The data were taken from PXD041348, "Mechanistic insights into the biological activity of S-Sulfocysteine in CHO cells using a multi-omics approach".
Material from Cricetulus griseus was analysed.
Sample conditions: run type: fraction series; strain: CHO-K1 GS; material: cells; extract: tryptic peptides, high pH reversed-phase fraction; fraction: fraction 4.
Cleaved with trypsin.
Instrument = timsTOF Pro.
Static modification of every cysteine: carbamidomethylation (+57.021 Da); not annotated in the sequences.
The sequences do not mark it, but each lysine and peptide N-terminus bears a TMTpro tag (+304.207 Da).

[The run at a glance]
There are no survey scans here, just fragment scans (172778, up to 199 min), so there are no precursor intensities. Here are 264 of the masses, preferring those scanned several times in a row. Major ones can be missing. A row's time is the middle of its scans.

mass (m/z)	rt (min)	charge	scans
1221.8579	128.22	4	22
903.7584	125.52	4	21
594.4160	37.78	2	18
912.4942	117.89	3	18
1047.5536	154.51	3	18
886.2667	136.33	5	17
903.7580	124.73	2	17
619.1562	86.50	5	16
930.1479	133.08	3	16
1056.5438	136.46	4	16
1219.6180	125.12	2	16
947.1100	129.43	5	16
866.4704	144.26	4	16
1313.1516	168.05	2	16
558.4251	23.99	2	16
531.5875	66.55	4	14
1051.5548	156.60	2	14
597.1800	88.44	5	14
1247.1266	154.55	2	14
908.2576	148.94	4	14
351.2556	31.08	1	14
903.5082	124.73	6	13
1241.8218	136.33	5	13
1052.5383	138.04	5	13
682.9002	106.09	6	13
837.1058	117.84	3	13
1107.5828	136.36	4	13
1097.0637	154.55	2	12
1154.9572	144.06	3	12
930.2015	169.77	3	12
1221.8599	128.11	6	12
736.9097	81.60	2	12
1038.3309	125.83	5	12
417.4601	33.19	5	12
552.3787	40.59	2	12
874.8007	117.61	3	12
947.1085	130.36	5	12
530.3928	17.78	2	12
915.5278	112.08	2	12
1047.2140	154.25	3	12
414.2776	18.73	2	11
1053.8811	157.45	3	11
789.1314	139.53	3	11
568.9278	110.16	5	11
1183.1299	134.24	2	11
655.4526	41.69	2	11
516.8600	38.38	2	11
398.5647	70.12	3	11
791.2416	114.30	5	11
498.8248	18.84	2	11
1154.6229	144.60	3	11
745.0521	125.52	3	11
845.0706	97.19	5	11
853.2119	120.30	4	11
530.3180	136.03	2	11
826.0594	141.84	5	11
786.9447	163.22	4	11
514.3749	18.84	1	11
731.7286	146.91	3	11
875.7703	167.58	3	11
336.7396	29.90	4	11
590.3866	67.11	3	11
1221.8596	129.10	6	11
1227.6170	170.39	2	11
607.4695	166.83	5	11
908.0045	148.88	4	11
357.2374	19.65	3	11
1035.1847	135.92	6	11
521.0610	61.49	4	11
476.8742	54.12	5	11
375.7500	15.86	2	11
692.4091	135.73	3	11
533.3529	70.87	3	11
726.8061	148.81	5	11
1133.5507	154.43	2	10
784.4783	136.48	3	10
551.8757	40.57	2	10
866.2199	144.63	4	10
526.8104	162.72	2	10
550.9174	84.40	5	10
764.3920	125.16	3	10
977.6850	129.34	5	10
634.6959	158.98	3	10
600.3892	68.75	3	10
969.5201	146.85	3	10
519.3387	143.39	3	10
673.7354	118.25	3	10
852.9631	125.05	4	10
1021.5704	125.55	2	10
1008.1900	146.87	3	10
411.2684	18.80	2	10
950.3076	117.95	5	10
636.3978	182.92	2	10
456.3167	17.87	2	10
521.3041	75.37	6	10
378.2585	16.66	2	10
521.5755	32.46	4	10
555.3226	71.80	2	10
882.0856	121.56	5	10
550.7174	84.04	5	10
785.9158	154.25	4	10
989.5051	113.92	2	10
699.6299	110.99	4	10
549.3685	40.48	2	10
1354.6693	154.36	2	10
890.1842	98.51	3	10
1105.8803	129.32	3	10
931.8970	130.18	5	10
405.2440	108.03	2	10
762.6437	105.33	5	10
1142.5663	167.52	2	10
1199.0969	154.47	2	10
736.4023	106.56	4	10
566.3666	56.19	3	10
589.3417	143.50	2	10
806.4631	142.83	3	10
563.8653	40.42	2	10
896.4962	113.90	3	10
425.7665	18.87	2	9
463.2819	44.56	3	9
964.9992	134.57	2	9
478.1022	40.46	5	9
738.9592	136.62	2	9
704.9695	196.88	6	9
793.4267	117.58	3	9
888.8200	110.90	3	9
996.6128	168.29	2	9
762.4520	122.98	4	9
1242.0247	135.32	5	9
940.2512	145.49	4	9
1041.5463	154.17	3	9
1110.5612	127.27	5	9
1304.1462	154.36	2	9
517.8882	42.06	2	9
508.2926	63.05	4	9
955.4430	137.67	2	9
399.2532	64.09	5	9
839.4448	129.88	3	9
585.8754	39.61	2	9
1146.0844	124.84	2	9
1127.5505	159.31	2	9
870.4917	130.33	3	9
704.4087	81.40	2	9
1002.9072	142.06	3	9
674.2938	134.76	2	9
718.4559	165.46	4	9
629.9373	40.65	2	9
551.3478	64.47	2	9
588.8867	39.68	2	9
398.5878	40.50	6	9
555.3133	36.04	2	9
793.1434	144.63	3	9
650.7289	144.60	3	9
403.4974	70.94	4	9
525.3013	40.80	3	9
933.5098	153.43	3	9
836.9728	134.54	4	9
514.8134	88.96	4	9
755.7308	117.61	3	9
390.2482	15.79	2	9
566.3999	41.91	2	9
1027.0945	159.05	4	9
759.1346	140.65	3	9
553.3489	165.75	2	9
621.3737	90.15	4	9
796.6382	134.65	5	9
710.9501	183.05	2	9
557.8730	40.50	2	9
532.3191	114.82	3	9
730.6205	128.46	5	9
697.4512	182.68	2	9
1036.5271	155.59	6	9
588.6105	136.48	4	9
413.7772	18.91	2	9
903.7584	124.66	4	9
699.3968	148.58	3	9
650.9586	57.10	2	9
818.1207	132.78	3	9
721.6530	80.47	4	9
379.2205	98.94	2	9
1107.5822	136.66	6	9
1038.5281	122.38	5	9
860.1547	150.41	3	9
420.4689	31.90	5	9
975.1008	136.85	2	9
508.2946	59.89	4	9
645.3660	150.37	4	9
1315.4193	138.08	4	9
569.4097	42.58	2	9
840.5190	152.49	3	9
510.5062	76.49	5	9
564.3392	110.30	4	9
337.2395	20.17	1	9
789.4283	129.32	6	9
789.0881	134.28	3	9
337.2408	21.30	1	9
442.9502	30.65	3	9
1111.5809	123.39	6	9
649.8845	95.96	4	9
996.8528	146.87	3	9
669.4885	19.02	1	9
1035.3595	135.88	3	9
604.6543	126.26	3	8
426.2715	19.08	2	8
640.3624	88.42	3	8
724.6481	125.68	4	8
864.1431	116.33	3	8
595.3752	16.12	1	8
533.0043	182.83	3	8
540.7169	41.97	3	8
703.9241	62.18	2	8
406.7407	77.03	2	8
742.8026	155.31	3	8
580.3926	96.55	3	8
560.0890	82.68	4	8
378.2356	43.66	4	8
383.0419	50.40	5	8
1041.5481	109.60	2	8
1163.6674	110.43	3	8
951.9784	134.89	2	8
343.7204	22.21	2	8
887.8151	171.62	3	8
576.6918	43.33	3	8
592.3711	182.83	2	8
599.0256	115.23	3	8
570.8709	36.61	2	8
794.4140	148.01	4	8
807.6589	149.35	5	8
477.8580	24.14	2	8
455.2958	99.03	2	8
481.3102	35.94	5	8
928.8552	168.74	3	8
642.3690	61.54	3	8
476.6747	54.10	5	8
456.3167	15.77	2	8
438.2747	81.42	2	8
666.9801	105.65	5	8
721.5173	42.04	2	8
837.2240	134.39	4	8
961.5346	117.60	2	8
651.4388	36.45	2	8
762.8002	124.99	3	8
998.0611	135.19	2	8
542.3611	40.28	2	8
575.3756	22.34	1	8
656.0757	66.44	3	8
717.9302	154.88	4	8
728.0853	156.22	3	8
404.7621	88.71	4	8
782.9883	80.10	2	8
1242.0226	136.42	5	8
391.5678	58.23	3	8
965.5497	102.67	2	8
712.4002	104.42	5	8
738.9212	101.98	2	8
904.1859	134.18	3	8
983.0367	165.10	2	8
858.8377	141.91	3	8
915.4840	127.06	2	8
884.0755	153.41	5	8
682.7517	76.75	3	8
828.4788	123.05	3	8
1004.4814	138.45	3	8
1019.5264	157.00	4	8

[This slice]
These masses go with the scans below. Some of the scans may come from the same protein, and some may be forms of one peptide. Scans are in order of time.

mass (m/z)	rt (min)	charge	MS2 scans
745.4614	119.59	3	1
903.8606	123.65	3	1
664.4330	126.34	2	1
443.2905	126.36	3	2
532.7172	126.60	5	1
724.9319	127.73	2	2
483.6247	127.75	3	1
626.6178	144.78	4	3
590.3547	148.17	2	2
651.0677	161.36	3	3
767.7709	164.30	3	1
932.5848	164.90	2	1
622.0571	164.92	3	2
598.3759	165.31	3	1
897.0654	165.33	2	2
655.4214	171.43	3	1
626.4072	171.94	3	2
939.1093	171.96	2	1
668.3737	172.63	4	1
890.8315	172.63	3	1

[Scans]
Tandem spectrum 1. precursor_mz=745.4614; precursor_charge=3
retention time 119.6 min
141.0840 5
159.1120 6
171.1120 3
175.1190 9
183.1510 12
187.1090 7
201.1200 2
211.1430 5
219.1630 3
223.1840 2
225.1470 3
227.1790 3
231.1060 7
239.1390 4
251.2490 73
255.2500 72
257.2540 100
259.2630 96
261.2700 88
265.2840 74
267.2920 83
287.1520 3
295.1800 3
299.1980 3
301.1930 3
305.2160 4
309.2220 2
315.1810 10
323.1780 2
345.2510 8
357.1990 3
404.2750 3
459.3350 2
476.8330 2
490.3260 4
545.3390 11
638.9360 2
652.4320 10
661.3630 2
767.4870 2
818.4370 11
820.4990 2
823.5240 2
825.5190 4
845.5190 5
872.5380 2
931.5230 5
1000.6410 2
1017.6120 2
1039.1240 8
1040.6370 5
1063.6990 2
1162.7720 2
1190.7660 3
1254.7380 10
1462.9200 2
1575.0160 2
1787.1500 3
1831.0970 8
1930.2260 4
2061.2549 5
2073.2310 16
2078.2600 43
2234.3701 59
Ranked matches: {"VSGKPLLIGTDVSLAR": "high"}
Protein: DDB1- and CUL4-associated factor 1 (I79_006606, G3H8A6)
Fragment ions: {"175.1190": "y1", "305.2160": "tag ion", "404.2750": "b1", "545.3390": "y5", "652.4320": "b7++", "818.4370": "y8", "845.5190": "b11++", "872.5380": "y14++", "931.5230": "y9", "1162.7720": "a6", "1190.7660": "b6", "1254.7380": "y12", "1575.0160": "b10", "1831.0970": "y15", "2234.3701": "precursor"}

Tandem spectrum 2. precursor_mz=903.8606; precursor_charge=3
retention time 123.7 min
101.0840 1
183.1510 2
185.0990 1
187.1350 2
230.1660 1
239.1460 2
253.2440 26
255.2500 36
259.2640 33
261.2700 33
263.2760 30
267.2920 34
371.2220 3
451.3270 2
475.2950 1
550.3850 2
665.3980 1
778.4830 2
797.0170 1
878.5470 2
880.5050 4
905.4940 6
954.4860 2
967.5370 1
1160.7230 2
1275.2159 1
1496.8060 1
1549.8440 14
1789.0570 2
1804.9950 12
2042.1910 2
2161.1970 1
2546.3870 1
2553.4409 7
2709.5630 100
Ranked matches: {"TFNATDYKPIATIDVK": "high"}
Protein: DDB1- and CUL4-associated factor 1 (I79_006606, G3H8A6)
Fragment ions: {"451.3270": "y1", "550.3850": "y2", "797.0170": "y9++", "878.5470": "y10++", "880.5050": "b10++", "954.4860": "b6", "1160.7230": "y8", "1549.8440": "b8", "2709.5630": "precursor"}

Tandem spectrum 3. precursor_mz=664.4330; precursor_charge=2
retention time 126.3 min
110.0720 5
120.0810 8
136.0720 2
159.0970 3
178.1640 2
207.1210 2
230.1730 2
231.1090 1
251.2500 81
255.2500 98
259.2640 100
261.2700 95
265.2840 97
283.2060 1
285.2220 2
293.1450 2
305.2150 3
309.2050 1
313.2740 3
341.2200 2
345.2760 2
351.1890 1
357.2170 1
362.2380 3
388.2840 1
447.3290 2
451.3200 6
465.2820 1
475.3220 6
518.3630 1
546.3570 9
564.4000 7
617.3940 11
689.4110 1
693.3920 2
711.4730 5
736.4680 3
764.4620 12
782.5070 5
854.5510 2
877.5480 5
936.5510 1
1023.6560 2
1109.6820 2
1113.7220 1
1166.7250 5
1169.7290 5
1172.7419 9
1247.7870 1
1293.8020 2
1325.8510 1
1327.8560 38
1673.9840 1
Ranked matches: {"GLAAFLK": "high"}
Protein: Splicing factor 3B subunit 1 (Sf3b1, A0A8C2MEL6)
Fragment ions: {"120.0810": "F immonium", "305.2150": "tag ion", "362.2380": "b1", "447.3290": "a2", "451.3200": "y1", "475.3220": "b2", "518.3630": "a3", "546.3570": "b3", "564.4000": "y2", "617.3940": "b4", "711.4730": "y3", "736.4680": "a5", "764.4620": "b5", "782.5070": "y4", "877.5480": "b6", "1327.8560": "precursor"}

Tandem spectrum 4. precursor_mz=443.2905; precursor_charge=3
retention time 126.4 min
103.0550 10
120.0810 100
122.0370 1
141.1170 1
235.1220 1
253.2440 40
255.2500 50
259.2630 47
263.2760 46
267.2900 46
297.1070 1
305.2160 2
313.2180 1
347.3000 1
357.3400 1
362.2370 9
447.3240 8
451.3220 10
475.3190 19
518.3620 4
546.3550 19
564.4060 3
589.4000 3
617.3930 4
Same neutral mass as scan 3, at another charge and at about the same time. Recurring here: scan 3's b1, b2, b3, b4, y1 and y2.
Ranked matches: {"GLAAFLK": "very high"}
Protein: Splicing factor 3B subunit 1 (Sf3b1, A0A8C2MEL6)
Fragment ions: {"120.0810": "F immonium", "305.2160": "tag ion", "362.2370": "b1", "447.3240": "a2", "451.3220": "y1", "475.3190": "b2", "518.3620": "a3", "546.3550": "b3", "564.4060": "y2", "589.4000": "a4", "617.3930": "b4"}

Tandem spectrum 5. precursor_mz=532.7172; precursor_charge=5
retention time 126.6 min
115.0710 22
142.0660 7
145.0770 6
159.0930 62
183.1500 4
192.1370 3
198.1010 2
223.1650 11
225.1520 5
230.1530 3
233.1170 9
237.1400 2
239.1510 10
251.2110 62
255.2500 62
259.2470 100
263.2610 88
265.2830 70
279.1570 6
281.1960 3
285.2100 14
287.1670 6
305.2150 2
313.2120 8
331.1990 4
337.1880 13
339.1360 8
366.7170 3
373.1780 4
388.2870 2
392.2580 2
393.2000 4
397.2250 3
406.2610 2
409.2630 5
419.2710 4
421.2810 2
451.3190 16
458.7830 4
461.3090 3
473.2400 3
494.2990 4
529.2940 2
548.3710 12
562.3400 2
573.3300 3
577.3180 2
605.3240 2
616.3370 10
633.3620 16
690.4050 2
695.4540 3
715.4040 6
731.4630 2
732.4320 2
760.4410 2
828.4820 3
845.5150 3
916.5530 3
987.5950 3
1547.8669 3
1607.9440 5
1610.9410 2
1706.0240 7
Ranked matches: {"RGDVLAAWSGIRPLVTDPK": "high"}
Protein: Glycerol-3-phosphate dehydrogenase (Gpd2, G3HT22)
Fragment ions: {"159.0930": "W immonium", "305.2150": "tag ion", "366.7170": "b4++", "451.3190": "y1", "458.7830": "b6++", "494.2990": "b7++", "548.3710": "y2", "616.3370": "b3-NH3", "633.3620": "b3", "715.4040": "b4-NH3", "732.4320": "b4", "828.4820": "b5-NH3", "845.5150": "b5", "916.5530": "b6", "987.5950": "b7"}

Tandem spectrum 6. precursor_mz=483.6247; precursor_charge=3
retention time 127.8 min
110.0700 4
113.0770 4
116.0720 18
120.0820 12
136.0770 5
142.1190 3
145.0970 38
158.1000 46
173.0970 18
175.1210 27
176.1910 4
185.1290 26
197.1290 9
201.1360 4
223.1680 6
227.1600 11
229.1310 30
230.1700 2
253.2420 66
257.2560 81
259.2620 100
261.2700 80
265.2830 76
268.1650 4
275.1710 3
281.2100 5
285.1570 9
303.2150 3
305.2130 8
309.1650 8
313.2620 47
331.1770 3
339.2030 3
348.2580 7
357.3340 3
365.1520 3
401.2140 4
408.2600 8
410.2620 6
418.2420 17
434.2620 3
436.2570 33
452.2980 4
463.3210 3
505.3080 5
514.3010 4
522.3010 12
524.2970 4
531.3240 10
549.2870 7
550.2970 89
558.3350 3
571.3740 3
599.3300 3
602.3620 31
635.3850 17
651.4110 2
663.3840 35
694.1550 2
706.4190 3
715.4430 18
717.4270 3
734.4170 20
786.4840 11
Ranked matches: {"MNLAIALTAAR": "very high"}
Protein: Glycerol-3-phosphate dehydrogenase (Gpd2, G3HT22)
Fragment ions: {"175.1210": "y1", "229.1310": "y2-NH3", "305.2130": "tag ion", "401.2140": "y4-NH3", "408.2600": "a1", "418.2420": "y4", "436.2570": "b1", "514.3010": "y5-NH3", "522.3010": "a2", "531.3240": "y5", "550.2970": "b2", "602.3620": "y6", "635.3850": "a3", "663.3840": "b3", "715.4430": "y7", "734.4170": "b4", "786.4840": "y8"}

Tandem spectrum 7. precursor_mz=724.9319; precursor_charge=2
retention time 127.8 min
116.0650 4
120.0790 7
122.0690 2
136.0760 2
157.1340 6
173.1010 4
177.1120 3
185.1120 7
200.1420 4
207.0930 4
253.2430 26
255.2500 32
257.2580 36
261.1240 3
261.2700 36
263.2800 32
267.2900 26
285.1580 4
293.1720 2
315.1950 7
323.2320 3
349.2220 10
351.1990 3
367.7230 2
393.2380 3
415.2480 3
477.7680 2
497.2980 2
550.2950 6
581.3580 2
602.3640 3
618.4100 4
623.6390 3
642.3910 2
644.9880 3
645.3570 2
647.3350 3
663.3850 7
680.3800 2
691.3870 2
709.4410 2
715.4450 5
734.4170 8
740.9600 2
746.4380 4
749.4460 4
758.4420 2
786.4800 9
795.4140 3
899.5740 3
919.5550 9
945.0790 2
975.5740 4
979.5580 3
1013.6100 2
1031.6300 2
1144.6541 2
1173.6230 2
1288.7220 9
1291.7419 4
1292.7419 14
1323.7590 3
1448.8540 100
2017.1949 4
Same neutral mass as scan 6, at another charge and at about the same time. Recurring here: scan 6's b2, b3, b4, y6, y7 and y8.
Ranked matches: {"MNLAIALTAAR": "high"}
Protein: Glycerol-3-phosphate dehydrogenase (Gpd2, G3HT22)
Fragment ions: {"293.1720": "y6-NH3++", "349.2220": "y7-H2O++", "550.2950": "b2", "602.3640": "y6", "663.3850": "b3", "715.4450": "y7", "734.4170": "b4", "786.4800": "y8", "899.5740": "y9", "1013.6100": "y10", "1031.6300": "b7", "1448.8540": "precursor"}

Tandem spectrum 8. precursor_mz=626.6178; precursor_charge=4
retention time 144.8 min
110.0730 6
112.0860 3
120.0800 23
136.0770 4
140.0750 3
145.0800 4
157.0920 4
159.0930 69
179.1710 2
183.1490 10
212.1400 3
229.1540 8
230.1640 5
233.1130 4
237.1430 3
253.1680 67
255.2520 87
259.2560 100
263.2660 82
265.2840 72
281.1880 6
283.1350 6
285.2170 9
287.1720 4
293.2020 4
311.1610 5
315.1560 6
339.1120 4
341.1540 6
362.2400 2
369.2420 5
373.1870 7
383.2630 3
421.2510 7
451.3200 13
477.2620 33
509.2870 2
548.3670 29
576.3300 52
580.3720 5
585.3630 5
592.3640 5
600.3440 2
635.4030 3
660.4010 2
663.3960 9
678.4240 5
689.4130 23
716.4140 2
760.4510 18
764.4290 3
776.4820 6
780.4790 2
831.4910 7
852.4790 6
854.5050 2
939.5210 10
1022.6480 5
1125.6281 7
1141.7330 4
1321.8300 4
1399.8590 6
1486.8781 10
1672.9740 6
Relative to scan 5, the neutral mass is about 156.11 Da lighter. Recurring here: that scan's y1 and y2. Moved by the same mass: scan 5's b3 to 477.2620 (b2 here), b4 to 576.3300 (b3 here), b5 to 689.4130 (b4 here), b6 to 760.4510 (b5 here), b7 to 831.4910 (b6 here).
Ranked matches: {"GDVLAAWSGIRPLVTDPK": "very high"}
Protein: Glycerol-3-phosphate dehydrogenase (Gpd2, G3HT22)
Fragment ions: {"112.0860": "R-NH3 immonium", "159.0930": "W immonium", "362.2400": "b1", "451.3200": "y1", "477.2620": "b2", "548.3670": "y2", "576.3300": "b3", "663.3960": "y3", "689.4130": "b4", "760.4510": "b5", "764.4290": "b12++", "831.4910": "b6", "1399.8590": "y10", "1486.8781": "y11", "1672.9740": "y12"}

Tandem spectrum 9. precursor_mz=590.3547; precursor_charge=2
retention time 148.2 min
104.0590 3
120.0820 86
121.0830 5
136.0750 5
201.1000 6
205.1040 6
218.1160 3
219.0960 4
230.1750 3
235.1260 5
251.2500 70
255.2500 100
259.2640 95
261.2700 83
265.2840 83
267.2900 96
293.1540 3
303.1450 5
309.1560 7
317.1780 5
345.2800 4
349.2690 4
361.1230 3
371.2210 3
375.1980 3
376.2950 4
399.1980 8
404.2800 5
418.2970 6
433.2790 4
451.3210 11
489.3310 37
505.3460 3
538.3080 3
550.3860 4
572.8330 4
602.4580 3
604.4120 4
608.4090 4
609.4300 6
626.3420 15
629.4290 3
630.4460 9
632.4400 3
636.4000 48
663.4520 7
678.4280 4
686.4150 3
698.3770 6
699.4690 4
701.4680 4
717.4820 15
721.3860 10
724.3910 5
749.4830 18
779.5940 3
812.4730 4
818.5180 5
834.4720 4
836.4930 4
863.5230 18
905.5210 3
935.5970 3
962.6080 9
Ranked matches: {"LAFLNVQA": "very high"}
Protein: Glycerol-3-phosphate dehydrogenase (Gpd2, G3HT22)
Fragment ions: {"120.0820": "F immonium", "218.1160": "y2", "317.1780": "y3", "375.1980": "internal FLN", "418.2970": "b1", "489.3310": "b2", "608.4090": "a3", "636.4000": "b3", "749.4830": "b4", "863.5230": "b5", "962.6080": "b6"}

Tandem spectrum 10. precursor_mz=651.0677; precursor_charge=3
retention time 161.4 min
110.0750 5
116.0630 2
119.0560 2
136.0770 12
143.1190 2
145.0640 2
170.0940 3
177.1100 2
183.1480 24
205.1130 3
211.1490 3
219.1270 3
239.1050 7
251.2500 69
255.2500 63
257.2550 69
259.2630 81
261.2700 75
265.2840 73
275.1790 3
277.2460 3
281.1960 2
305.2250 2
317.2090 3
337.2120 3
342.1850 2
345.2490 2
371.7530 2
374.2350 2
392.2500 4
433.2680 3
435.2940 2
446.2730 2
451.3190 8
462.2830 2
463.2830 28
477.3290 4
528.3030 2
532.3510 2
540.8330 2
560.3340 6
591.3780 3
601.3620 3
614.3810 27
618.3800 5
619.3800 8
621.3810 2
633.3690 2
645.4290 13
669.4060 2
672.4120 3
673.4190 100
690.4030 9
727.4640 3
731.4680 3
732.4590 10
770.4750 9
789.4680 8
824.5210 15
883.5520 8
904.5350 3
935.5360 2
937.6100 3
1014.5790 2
Ranked matches: {"SAPLPIMLPIYK": "very high"}
Protein: Glycerol-3-phosphate dehydrogenase (Gpd2, G3HT22)
Fragment ions: {"136.0770": "Y immonium", "342.1850": "internal PIM", "392.2500": "b1", "435.2940": "a2", "451.3190": "y1", "463.2830": "b2", "532.3510": "a3", "560.3340": "b3", "591.3780": "y7++", "614.3810": "y2", "645.4290": "a4", "673.4190": "b4", "727.4640": "y3", "770.4750": "b5", "824.5210": "y4", "883.5520": "b6", "937.6100": "y5", "1014.5790": "b7"}

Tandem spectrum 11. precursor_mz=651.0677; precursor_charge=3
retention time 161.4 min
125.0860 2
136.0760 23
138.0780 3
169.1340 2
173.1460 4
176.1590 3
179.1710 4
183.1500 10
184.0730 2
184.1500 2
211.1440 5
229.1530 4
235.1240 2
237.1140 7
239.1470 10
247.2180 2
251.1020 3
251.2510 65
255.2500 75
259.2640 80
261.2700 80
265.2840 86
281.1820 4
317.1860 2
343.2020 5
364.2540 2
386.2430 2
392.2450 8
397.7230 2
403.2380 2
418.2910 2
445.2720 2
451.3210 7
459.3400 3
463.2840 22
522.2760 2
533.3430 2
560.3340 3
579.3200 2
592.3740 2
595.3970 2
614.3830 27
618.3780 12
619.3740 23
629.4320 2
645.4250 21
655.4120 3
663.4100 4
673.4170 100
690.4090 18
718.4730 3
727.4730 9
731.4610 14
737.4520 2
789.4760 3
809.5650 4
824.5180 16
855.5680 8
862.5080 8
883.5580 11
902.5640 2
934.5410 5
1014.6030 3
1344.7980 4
The same precursor as scan 10 and at about the same time. The peaks in common include scan 10's b2, b3, b4, b6, y1, y2, y3 and y4.
Ranked matches: {"SAPLPIMLPIYK": "very high"}
Protein: Glycerol-3-phosphate dehydrogenase (Gpd2, G3HT22)
Fragment ions: {"136.0760": "Y immonium", "364.2540": "a1", "392.2450": "b1", "445.2720": "b2-H2O", "451.3210": "y1", "463.2840": "b2", "560.3340": "b3", "614.3830": "y2", "645.4250": "a4", "655.4120": "b4-H2O", "673.4170": "b4", "727.4730": "y3", "824.5180": "y4", "855.5680": "a6", "883.5580": "b6", "1014.6030": "b7"}

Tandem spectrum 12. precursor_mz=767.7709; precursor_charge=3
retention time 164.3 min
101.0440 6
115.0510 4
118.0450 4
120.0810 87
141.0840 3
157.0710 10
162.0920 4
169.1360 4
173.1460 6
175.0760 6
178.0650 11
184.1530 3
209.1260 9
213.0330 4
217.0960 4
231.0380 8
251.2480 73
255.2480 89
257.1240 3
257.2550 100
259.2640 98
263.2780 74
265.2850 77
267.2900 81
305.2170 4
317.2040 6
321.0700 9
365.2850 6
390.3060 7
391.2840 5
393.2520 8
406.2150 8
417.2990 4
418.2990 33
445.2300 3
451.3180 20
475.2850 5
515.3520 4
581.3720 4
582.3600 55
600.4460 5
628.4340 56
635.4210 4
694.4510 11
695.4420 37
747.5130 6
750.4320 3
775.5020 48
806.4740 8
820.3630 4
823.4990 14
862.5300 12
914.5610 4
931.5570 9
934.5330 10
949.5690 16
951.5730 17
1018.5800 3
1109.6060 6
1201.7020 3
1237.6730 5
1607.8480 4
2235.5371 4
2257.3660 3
Ranked matches: {"LPLFSSCQIQQLMK": "very high"}
Protein: DDB1- and CUL4-associated factor 1 (I79_006606, G3H8A6)
Fragment ions: {"120.0810": "F immonium", "305.2170": "tag ion", "390.3060": "a1", "418.2990": "b1", "451.3180": "y1", "515.3520": "b2", "582.3600": "y2", "600.4460": "a3", "628.4340": "b3", "695.4420": "y3", "747.5130": "a4", "775.5020": "b4", "806.4740": "y4-NH3", "823.4990": "y4", "862.5300": "b5", "931.5570": "b6-H2O", "934.5330": "y5-NH3", "949.5690": "b6", "951.5730": "y5", "1109.6060": "b7", "1237.6730": "b8"}

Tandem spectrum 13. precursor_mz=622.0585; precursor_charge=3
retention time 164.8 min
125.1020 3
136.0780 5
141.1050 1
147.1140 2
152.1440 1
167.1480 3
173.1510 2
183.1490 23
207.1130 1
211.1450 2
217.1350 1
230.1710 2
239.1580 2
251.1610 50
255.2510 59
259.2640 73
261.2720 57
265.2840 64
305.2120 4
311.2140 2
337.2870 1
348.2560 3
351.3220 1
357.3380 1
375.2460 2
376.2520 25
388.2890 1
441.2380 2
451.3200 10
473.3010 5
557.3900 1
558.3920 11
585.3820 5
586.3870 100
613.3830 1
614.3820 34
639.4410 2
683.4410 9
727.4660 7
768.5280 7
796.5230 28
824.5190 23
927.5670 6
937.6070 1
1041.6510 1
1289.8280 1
Compared with scan 10, this peptide measures about 87.03 Da lighter. Shared peaks include that scan's y1, y2, y3, y4 and y5. Shifted by that mass: that scan's b2 to 376.2520 (b1 here), b3 to 473.3010 (b2 here), b4 to 586.3870 (b3 here), b5 to 683.4410 (b4 here), b6 to 796.5230 (b5 here).
Ranked matches: {"APLPIMLPIYK": "very high"}
Protein: Glycerol-3-phosphate dehydrogenase (Gpd2, G3HT22)
Fragment ions: {"136.0780": "Y immonium", "183.1490": "internal PL-CO", "211.1450": "internal PL", "305.2120": "tag ion", "348.2560": "a1", "376.2520": "b1", "451.3200": "y1", "473.3010": "b2", "558.3920": "a3", "586.3870": "b3", "614.3820": "y2", "683.4410": "b4", "727.4660": "y3", "768.5280": "a5", "796.5230": "b5", "824.5190": "y4", "927.5670": "b6", "937.6070": "y5"}

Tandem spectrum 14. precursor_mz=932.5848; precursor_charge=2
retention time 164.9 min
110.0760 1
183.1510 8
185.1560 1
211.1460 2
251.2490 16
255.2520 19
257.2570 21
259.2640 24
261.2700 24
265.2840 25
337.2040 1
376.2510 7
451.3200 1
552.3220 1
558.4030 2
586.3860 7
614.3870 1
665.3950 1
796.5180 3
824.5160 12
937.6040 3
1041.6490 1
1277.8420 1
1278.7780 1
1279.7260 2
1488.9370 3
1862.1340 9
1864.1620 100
Same neutral mass as scan 13, at another charge and at about the same time. Shared peaks include scan 13's b1, b3, b5, y1, y2, y4 and y5.
Ranked matches: {"APLPIMLPIYK": "high"}
Protein: Glycerol-3-phosphate dehydrogenase (Gpd2, G3HT22)
Fragment ions: {"376.2510": "b1", "451.3200": "y1", "558.4030": "a3", "586.3860": "b3", "614.3870": "y2", "796.5180": "b5", "824.5160": "y4", "937.6040": "y5", "1278.7780": "y8", "1488.9370": "y10", "1864.1620": "precursor"}

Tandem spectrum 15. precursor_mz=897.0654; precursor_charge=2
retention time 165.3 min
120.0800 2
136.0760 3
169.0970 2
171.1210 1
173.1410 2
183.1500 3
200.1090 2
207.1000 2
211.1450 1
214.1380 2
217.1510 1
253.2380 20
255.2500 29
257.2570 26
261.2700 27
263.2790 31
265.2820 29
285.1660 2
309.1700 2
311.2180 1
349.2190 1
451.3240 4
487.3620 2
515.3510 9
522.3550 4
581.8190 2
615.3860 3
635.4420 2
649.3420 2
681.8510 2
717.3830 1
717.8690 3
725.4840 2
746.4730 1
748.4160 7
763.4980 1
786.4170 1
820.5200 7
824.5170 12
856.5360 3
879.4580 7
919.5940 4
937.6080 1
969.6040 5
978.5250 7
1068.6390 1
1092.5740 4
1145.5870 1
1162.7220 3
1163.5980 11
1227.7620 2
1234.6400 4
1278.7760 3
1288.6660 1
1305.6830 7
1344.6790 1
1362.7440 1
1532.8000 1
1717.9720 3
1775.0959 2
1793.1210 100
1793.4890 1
Relative to scan 13, this peptide measures about 71.04 Da lighter. Shared peaks include that scan's y1, y4 and y5. Moved by the same mass: scan 13's b3 to 515.3510 (b2 here), b5 to 725.4840 (b4 here), b6 to 856.5360 (b5 here).
Ranked matches: {"PLPIMLPIYK": "moderate"}
Protein: Glycerol-3-phosphate dehydrogenase (Gpd2, G3HT22), if the peptide is right
Fragment ions: {"136.0760": "Y immonium", "451.3240": "y1", "487.3620": "a2", "515.3510": "b2", "725.4840": "b4", "824.5170": "y4", "856.5360": "b5", "937.6080": "y5", "969.6040": "b6", "1068.6390": "y6", "1278.7760": "y8", "1793.1210": "precursor"}

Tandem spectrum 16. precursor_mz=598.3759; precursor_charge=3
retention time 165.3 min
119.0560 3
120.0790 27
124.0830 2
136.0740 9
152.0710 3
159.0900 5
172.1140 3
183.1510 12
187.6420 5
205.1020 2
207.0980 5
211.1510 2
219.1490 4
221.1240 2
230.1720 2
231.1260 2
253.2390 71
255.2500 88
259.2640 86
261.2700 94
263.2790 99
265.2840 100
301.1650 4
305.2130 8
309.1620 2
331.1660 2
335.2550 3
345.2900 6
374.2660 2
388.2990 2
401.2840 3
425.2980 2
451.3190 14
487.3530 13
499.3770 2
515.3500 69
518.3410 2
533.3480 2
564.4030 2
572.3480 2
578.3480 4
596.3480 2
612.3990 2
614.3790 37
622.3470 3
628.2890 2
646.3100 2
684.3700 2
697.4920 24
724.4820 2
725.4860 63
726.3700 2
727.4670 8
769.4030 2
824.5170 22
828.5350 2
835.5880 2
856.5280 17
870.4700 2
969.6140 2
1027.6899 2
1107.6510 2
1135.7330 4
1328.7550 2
Compared with scan 13, the neutral mass is about 71.05 Da lighter. Recurring here: scan 13's y1, y2, y3 and y4. Moved by the same mass: scan 13's b3 to 515.3500 (b2 here), b4 to 612.3990 (b3 here), b5 to 725.4860 (b4 here), b6 to 856.5280 (b5 here).
Ranked matches: {"PLPIMLPIYK": "very high"}
Protein: Glycerol-3-phosphate dehydrogenase (Gpd2, G3HT22)
Fragment ions: {"136.0740": "Y immonium", "305.2130": "tag ion", "374.2660": "a1", "451.3190": "y1", "487.3530": "a2", "515.3500": "b2", "612.3990": "b3", "614.3790": "y2", "697.4920": "a4", "725.4860": "b4", "727.4670": "y3", "824.5170": "y4", "828.5350": "a5", "856.5280": "b5", "969.6140": "b6"}

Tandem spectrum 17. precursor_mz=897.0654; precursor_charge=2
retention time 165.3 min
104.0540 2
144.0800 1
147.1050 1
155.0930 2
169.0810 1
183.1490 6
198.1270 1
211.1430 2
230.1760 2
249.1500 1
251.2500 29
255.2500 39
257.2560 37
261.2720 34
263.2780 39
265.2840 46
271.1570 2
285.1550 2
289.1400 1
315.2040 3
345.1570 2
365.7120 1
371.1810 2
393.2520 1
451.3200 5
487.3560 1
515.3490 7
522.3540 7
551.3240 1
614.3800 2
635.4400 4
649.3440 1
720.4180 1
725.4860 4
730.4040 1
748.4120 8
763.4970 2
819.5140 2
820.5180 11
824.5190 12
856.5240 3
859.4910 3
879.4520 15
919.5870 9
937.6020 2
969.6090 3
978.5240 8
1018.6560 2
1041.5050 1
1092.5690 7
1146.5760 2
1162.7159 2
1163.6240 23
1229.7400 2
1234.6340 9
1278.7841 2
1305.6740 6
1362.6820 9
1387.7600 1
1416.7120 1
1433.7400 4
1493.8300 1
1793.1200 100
The same neutral mass as scan 16, in a different charge state and at about the same time. Shared peaks include scan 16's b2, b4, b5, b6, y1, y2 and y4.
Ranked matches: {"PLPIMLPIYK": "moderate"}
Protein: Glycerol-3-phosphate dehydrogenase (Gpd2, G3HT22), if the peptide is right
Fragment ions: {"104.0540": "M immonium", "451.3200": "y1", "487.3560": "a2", "515.3490": "b2", "614.3800": "y2", "725.4860": "b4", "824.5190": "y4", "856.5240": "b5", "937.6020": "y5", "969.6090": "b6", "1278.7841": "y8", "1793.1200": "precursor"}

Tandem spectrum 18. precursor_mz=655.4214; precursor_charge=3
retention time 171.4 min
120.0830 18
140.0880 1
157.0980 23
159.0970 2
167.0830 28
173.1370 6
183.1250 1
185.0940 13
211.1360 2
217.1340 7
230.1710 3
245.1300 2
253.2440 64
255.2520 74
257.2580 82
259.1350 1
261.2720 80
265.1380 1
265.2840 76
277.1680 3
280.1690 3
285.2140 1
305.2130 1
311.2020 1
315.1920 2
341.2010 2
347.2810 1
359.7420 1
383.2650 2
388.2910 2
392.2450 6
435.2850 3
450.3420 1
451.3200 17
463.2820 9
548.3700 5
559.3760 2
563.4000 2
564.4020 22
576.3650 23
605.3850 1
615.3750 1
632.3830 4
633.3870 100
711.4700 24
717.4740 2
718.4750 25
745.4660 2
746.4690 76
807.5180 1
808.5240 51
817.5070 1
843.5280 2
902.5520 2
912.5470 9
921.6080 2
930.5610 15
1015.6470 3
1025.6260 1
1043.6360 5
Ranked matches: {"SALGIPSLLPFLK": "very high"}
Protein: Splicing factor 3B subunit 1 (Sf3b1, A0A8C2MEL6)
Fragment ions: {"120.0830": "F immonium", "217.1340": "internal PF-CO", "245.1300": "internal PF", "305.2130": "tag ion", "392.2450": "b1", "435.2850": "a2", "451.3200": "y1", "463.2820": "b2", "548.3700": "a3", "564.4020": "y2", "576.3650": "b3", "615.3750": "b4-H2O", "633.3870": "b4", "711.4700": "y3", "718.4750": "a5", "746.4690": "b5", "808.5240": "y4", "843.5280": "b6", "912.5470": "b7-H2O", "921.6080": "y5", "930.5610": "b7", "1015.6470": "a8", "1025.6260": "b8-H2O", "1043.6360": "b8"}

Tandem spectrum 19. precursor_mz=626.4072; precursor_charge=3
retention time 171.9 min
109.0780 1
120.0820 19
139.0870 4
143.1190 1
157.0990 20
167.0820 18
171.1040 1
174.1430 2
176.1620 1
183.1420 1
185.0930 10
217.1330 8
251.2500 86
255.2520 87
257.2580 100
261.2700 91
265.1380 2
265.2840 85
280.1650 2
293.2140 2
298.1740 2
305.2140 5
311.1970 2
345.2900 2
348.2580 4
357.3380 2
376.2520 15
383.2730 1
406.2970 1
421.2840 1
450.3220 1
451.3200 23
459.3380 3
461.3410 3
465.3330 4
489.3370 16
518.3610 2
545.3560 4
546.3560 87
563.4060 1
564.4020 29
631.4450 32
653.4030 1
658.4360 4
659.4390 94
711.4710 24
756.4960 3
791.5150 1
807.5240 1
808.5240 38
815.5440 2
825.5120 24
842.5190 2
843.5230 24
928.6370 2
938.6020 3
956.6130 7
Against scan 18, the neutral mass is about 87.04 Da lighter. The peaks in common include scan 18's y1, y2, y3 and y4. Shifted by that mass: scan 18's b4 to 546.3560 (b3 here), b5 to 659.4390 (b4 here), b6 to 756.4960 (b5 here), b7 to 843.5230 (b6 here), b8 to 956.6130 (b7 here).
Ranked matches: {"ALGIPSLLPFLK": "very high"}
Protein: Splicing factor 3B subunit 1 (Sf3b1, A0A8C2MEL6)
Fragment ions: {"120.0820": "F immonium", "167.0820": "internal PS-H2O", "185.0930": "internal PS", "280.1650": "internal IPS-H2O", "298.1740": "internal IPS", "305.2140": "tag ion", "348.2580": "a1", "376.2520": "b1", "451.3200": "y1", "461.3410": "a2", "489.3370": "b2", "518.3610": "a3", "546.3560": "b3", "564.4020": "y2", "631.4450": "a4", "659.4390": "b4", "711.4710": "y3", "756.4960": "b5", "808.5240": "y4", "825.5120": "b6-H2O", "843.5230": "b6", "938.6020": "b7-H2O", "956.6130": "b7"}

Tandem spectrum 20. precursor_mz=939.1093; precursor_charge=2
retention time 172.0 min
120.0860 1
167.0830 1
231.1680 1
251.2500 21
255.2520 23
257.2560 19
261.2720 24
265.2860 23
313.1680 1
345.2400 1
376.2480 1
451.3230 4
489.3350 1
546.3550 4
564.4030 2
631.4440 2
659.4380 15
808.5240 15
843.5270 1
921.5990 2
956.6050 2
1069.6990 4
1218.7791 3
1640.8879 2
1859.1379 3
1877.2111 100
The same neutral mass as scan 19, at another charge and at about the same time. Shared peaks include scan 19's b2, b3, b4, b6, b7, y1, y2 and y4.
Ranked matches: {"ALGIPSLLPFLK": "very high"}
Protein: Splicing factor 3B subunit 1 (Sf3b1, A0A8C2MEL6)
Fragment ions: {"376.2480": "b1", "451.3230": "y1", "489.3350": "b2", "546.3550": "b3", "564.4030": "y2", "631.4440": "a4", "659.4380": "b4", "808.5240": "y4", "843.5270": "b6", "921.5990": "y5", "956.6050": "b7", "1069.6990": "b8", "1218.7791": "y8", "1877.2111": "precursor"}

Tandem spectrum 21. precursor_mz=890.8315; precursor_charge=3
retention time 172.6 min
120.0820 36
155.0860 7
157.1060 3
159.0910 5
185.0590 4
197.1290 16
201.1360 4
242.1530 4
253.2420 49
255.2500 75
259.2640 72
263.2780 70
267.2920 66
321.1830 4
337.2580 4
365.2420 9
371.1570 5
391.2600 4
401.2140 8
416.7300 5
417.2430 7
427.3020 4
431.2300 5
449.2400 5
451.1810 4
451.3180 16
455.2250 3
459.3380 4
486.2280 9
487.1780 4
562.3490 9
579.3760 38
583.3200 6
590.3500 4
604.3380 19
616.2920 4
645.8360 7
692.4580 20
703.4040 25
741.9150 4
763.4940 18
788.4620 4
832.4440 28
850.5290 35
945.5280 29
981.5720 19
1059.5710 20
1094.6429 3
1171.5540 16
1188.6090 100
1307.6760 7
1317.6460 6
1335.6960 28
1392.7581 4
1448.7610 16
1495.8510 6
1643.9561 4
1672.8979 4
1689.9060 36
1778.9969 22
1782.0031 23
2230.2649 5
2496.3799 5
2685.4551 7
Ranked matches: {"NGQVELNEFLQLMSAIQK": "very high"}
Protein: Glycerol-3-phosphate dehydrogenase (Gpd2, G3HT22)
Fragment ions: {"120.0820": "F immonium", "391.2600": "a1", "451.3180": "y1", "562.3490": "y2-NH3", "579.3760": "y2", "604.3380": "b3", "692.4580": "y3", "703.4040": "b4", "763.4940": "y4", "832.4440": "b5", "850.5290": "y5", "945.5280": "b6", "981.5720": "y6", "1059.5710": "b7", "1094.6429": "y7", "1188.6090": "b8", "1335.6960": "b9", "1448.7610": "b10", "1672.8979": "b12-NH3", "1689.9060": "b12"}

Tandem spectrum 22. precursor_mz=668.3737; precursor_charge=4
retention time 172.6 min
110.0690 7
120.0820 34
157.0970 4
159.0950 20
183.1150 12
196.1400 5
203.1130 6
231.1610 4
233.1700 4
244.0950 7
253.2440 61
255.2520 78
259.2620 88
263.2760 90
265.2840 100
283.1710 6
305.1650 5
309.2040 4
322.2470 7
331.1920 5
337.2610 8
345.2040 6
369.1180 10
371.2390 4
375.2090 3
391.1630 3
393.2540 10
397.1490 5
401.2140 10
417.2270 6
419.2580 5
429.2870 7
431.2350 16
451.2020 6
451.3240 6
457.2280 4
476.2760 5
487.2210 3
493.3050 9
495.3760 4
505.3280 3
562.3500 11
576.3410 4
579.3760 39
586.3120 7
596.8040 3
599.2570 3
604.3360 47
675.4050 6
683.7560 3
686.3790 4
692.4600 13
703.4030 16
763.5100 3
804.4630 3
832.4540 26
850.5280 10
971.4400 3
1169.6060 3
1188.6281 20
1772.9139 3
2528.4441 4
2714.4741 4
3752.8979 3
The same neutral mass as scan 21, at another charge and at about the same time. Shared peaks include scan 21's b4, b5, b8, y1, y2, y3, y4 and y5.
Ranked matches: {"NGQVELNEFLQLMSAIQK": "very high"}
Protein: Glycerol-3-phosphate dehydrogenase (Gpd2, G3HT22)
Fragment ions: {"120.0820": "F immonium", "391.1630": "internal NEF", "419.2580": "b1", "451.3240": "y1", "476.2760": "b2", "562.3500": "y2-NH3", "576.3410": "a3", "579.3760": "y2", "604.3360": "b3", "675.4050": "a4", "686.3790": "b4-NH3", "692.4600": "y3", "703.4030": "b4", "763.5100": "y4", "832.4540": "b5", "850.5280": "y5", "1188.6281": "b8"}

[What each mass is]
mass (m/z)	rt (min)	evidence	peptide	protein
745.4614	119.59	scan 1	VSGKPLLIGTDVSLAR	DDB1- and CUL4-associated factor 1 (G3H8A6)
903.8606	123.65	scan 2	TFNATDYKPIATIDVK	DDB1- and CUL4-associated factor 1 (G3H8A6)
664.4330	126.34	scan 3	GLAAFLK	Sf3b1
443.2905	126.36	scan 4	GLAAFLK	Sf3b1
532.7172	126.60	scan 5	RGDVLAAWSGIRPLVTDPK	Gpd2
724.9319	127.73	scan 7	MNLAIALTAAR	Gpd2
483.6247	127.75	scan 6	MNLAIALTAAR	Gpd2
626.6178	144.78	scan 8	GDVLAAWSGIRPLVTDPK	Gpd2
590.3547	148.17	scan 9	LAFLNVQA	Gpd2
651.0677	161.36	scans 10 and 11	SAPLPIMLPIYK	Gpd2
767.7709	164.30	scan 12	LPLFSSCQIQQLMK	DDB1- and CUL4-associated factor 1 (G3H8A6)
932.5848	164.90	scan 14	APLPIMLPIYK	Gpd2
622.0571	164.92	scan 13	APLPIMLPIYK	Gpd2
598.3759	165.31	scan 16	PLPIMLPIYK	Gpd2
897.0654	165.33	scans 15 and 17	PLPIMLPIYK (uncertain)	Gpd2, if the peptide is right
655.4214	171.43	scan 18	SALGIPSLLPFLK	Sf3b1
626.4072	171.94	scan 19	ALGIPSLLPFLK	Sf3b1
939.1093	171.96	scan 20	ALGIPSLLPFLK	Sf3b1
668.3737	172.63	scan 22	NGQVELNEFLQLMSAIQK	Gpd2
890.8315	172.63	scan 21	NGQVELNEFLQLMSAIQK	Gpd2

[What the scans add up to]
- Scans 1, 2 and 12: 3 peptides of DDB1- and CUL4-associated factor 1 (I79_006606, G3H8A6). These scans cover residues 776-789, 814-829 and 1334-1349 of its 1529 residues.
- Scans 3, 4, 18, 19 and 20: 3 peptides of Splicing factor 3B subunit 1 (Sf3b1, A0A8C2MEL6). These scans cover residues 638-650 and 743-749 of its 1305 residues.
- Scans 5, 6, 7, 8, 9, 10, 11, 13, 14, 16, 21 and 22: 8 peptides of Glycerol-3-phosphate dehydrogenase (Gpd2, G3HT22). These scans cover residues 155-166, 228-238, 391-409, 558-565 and 676-693 of its 727 residues. Scans 15 and 17 may belong here too.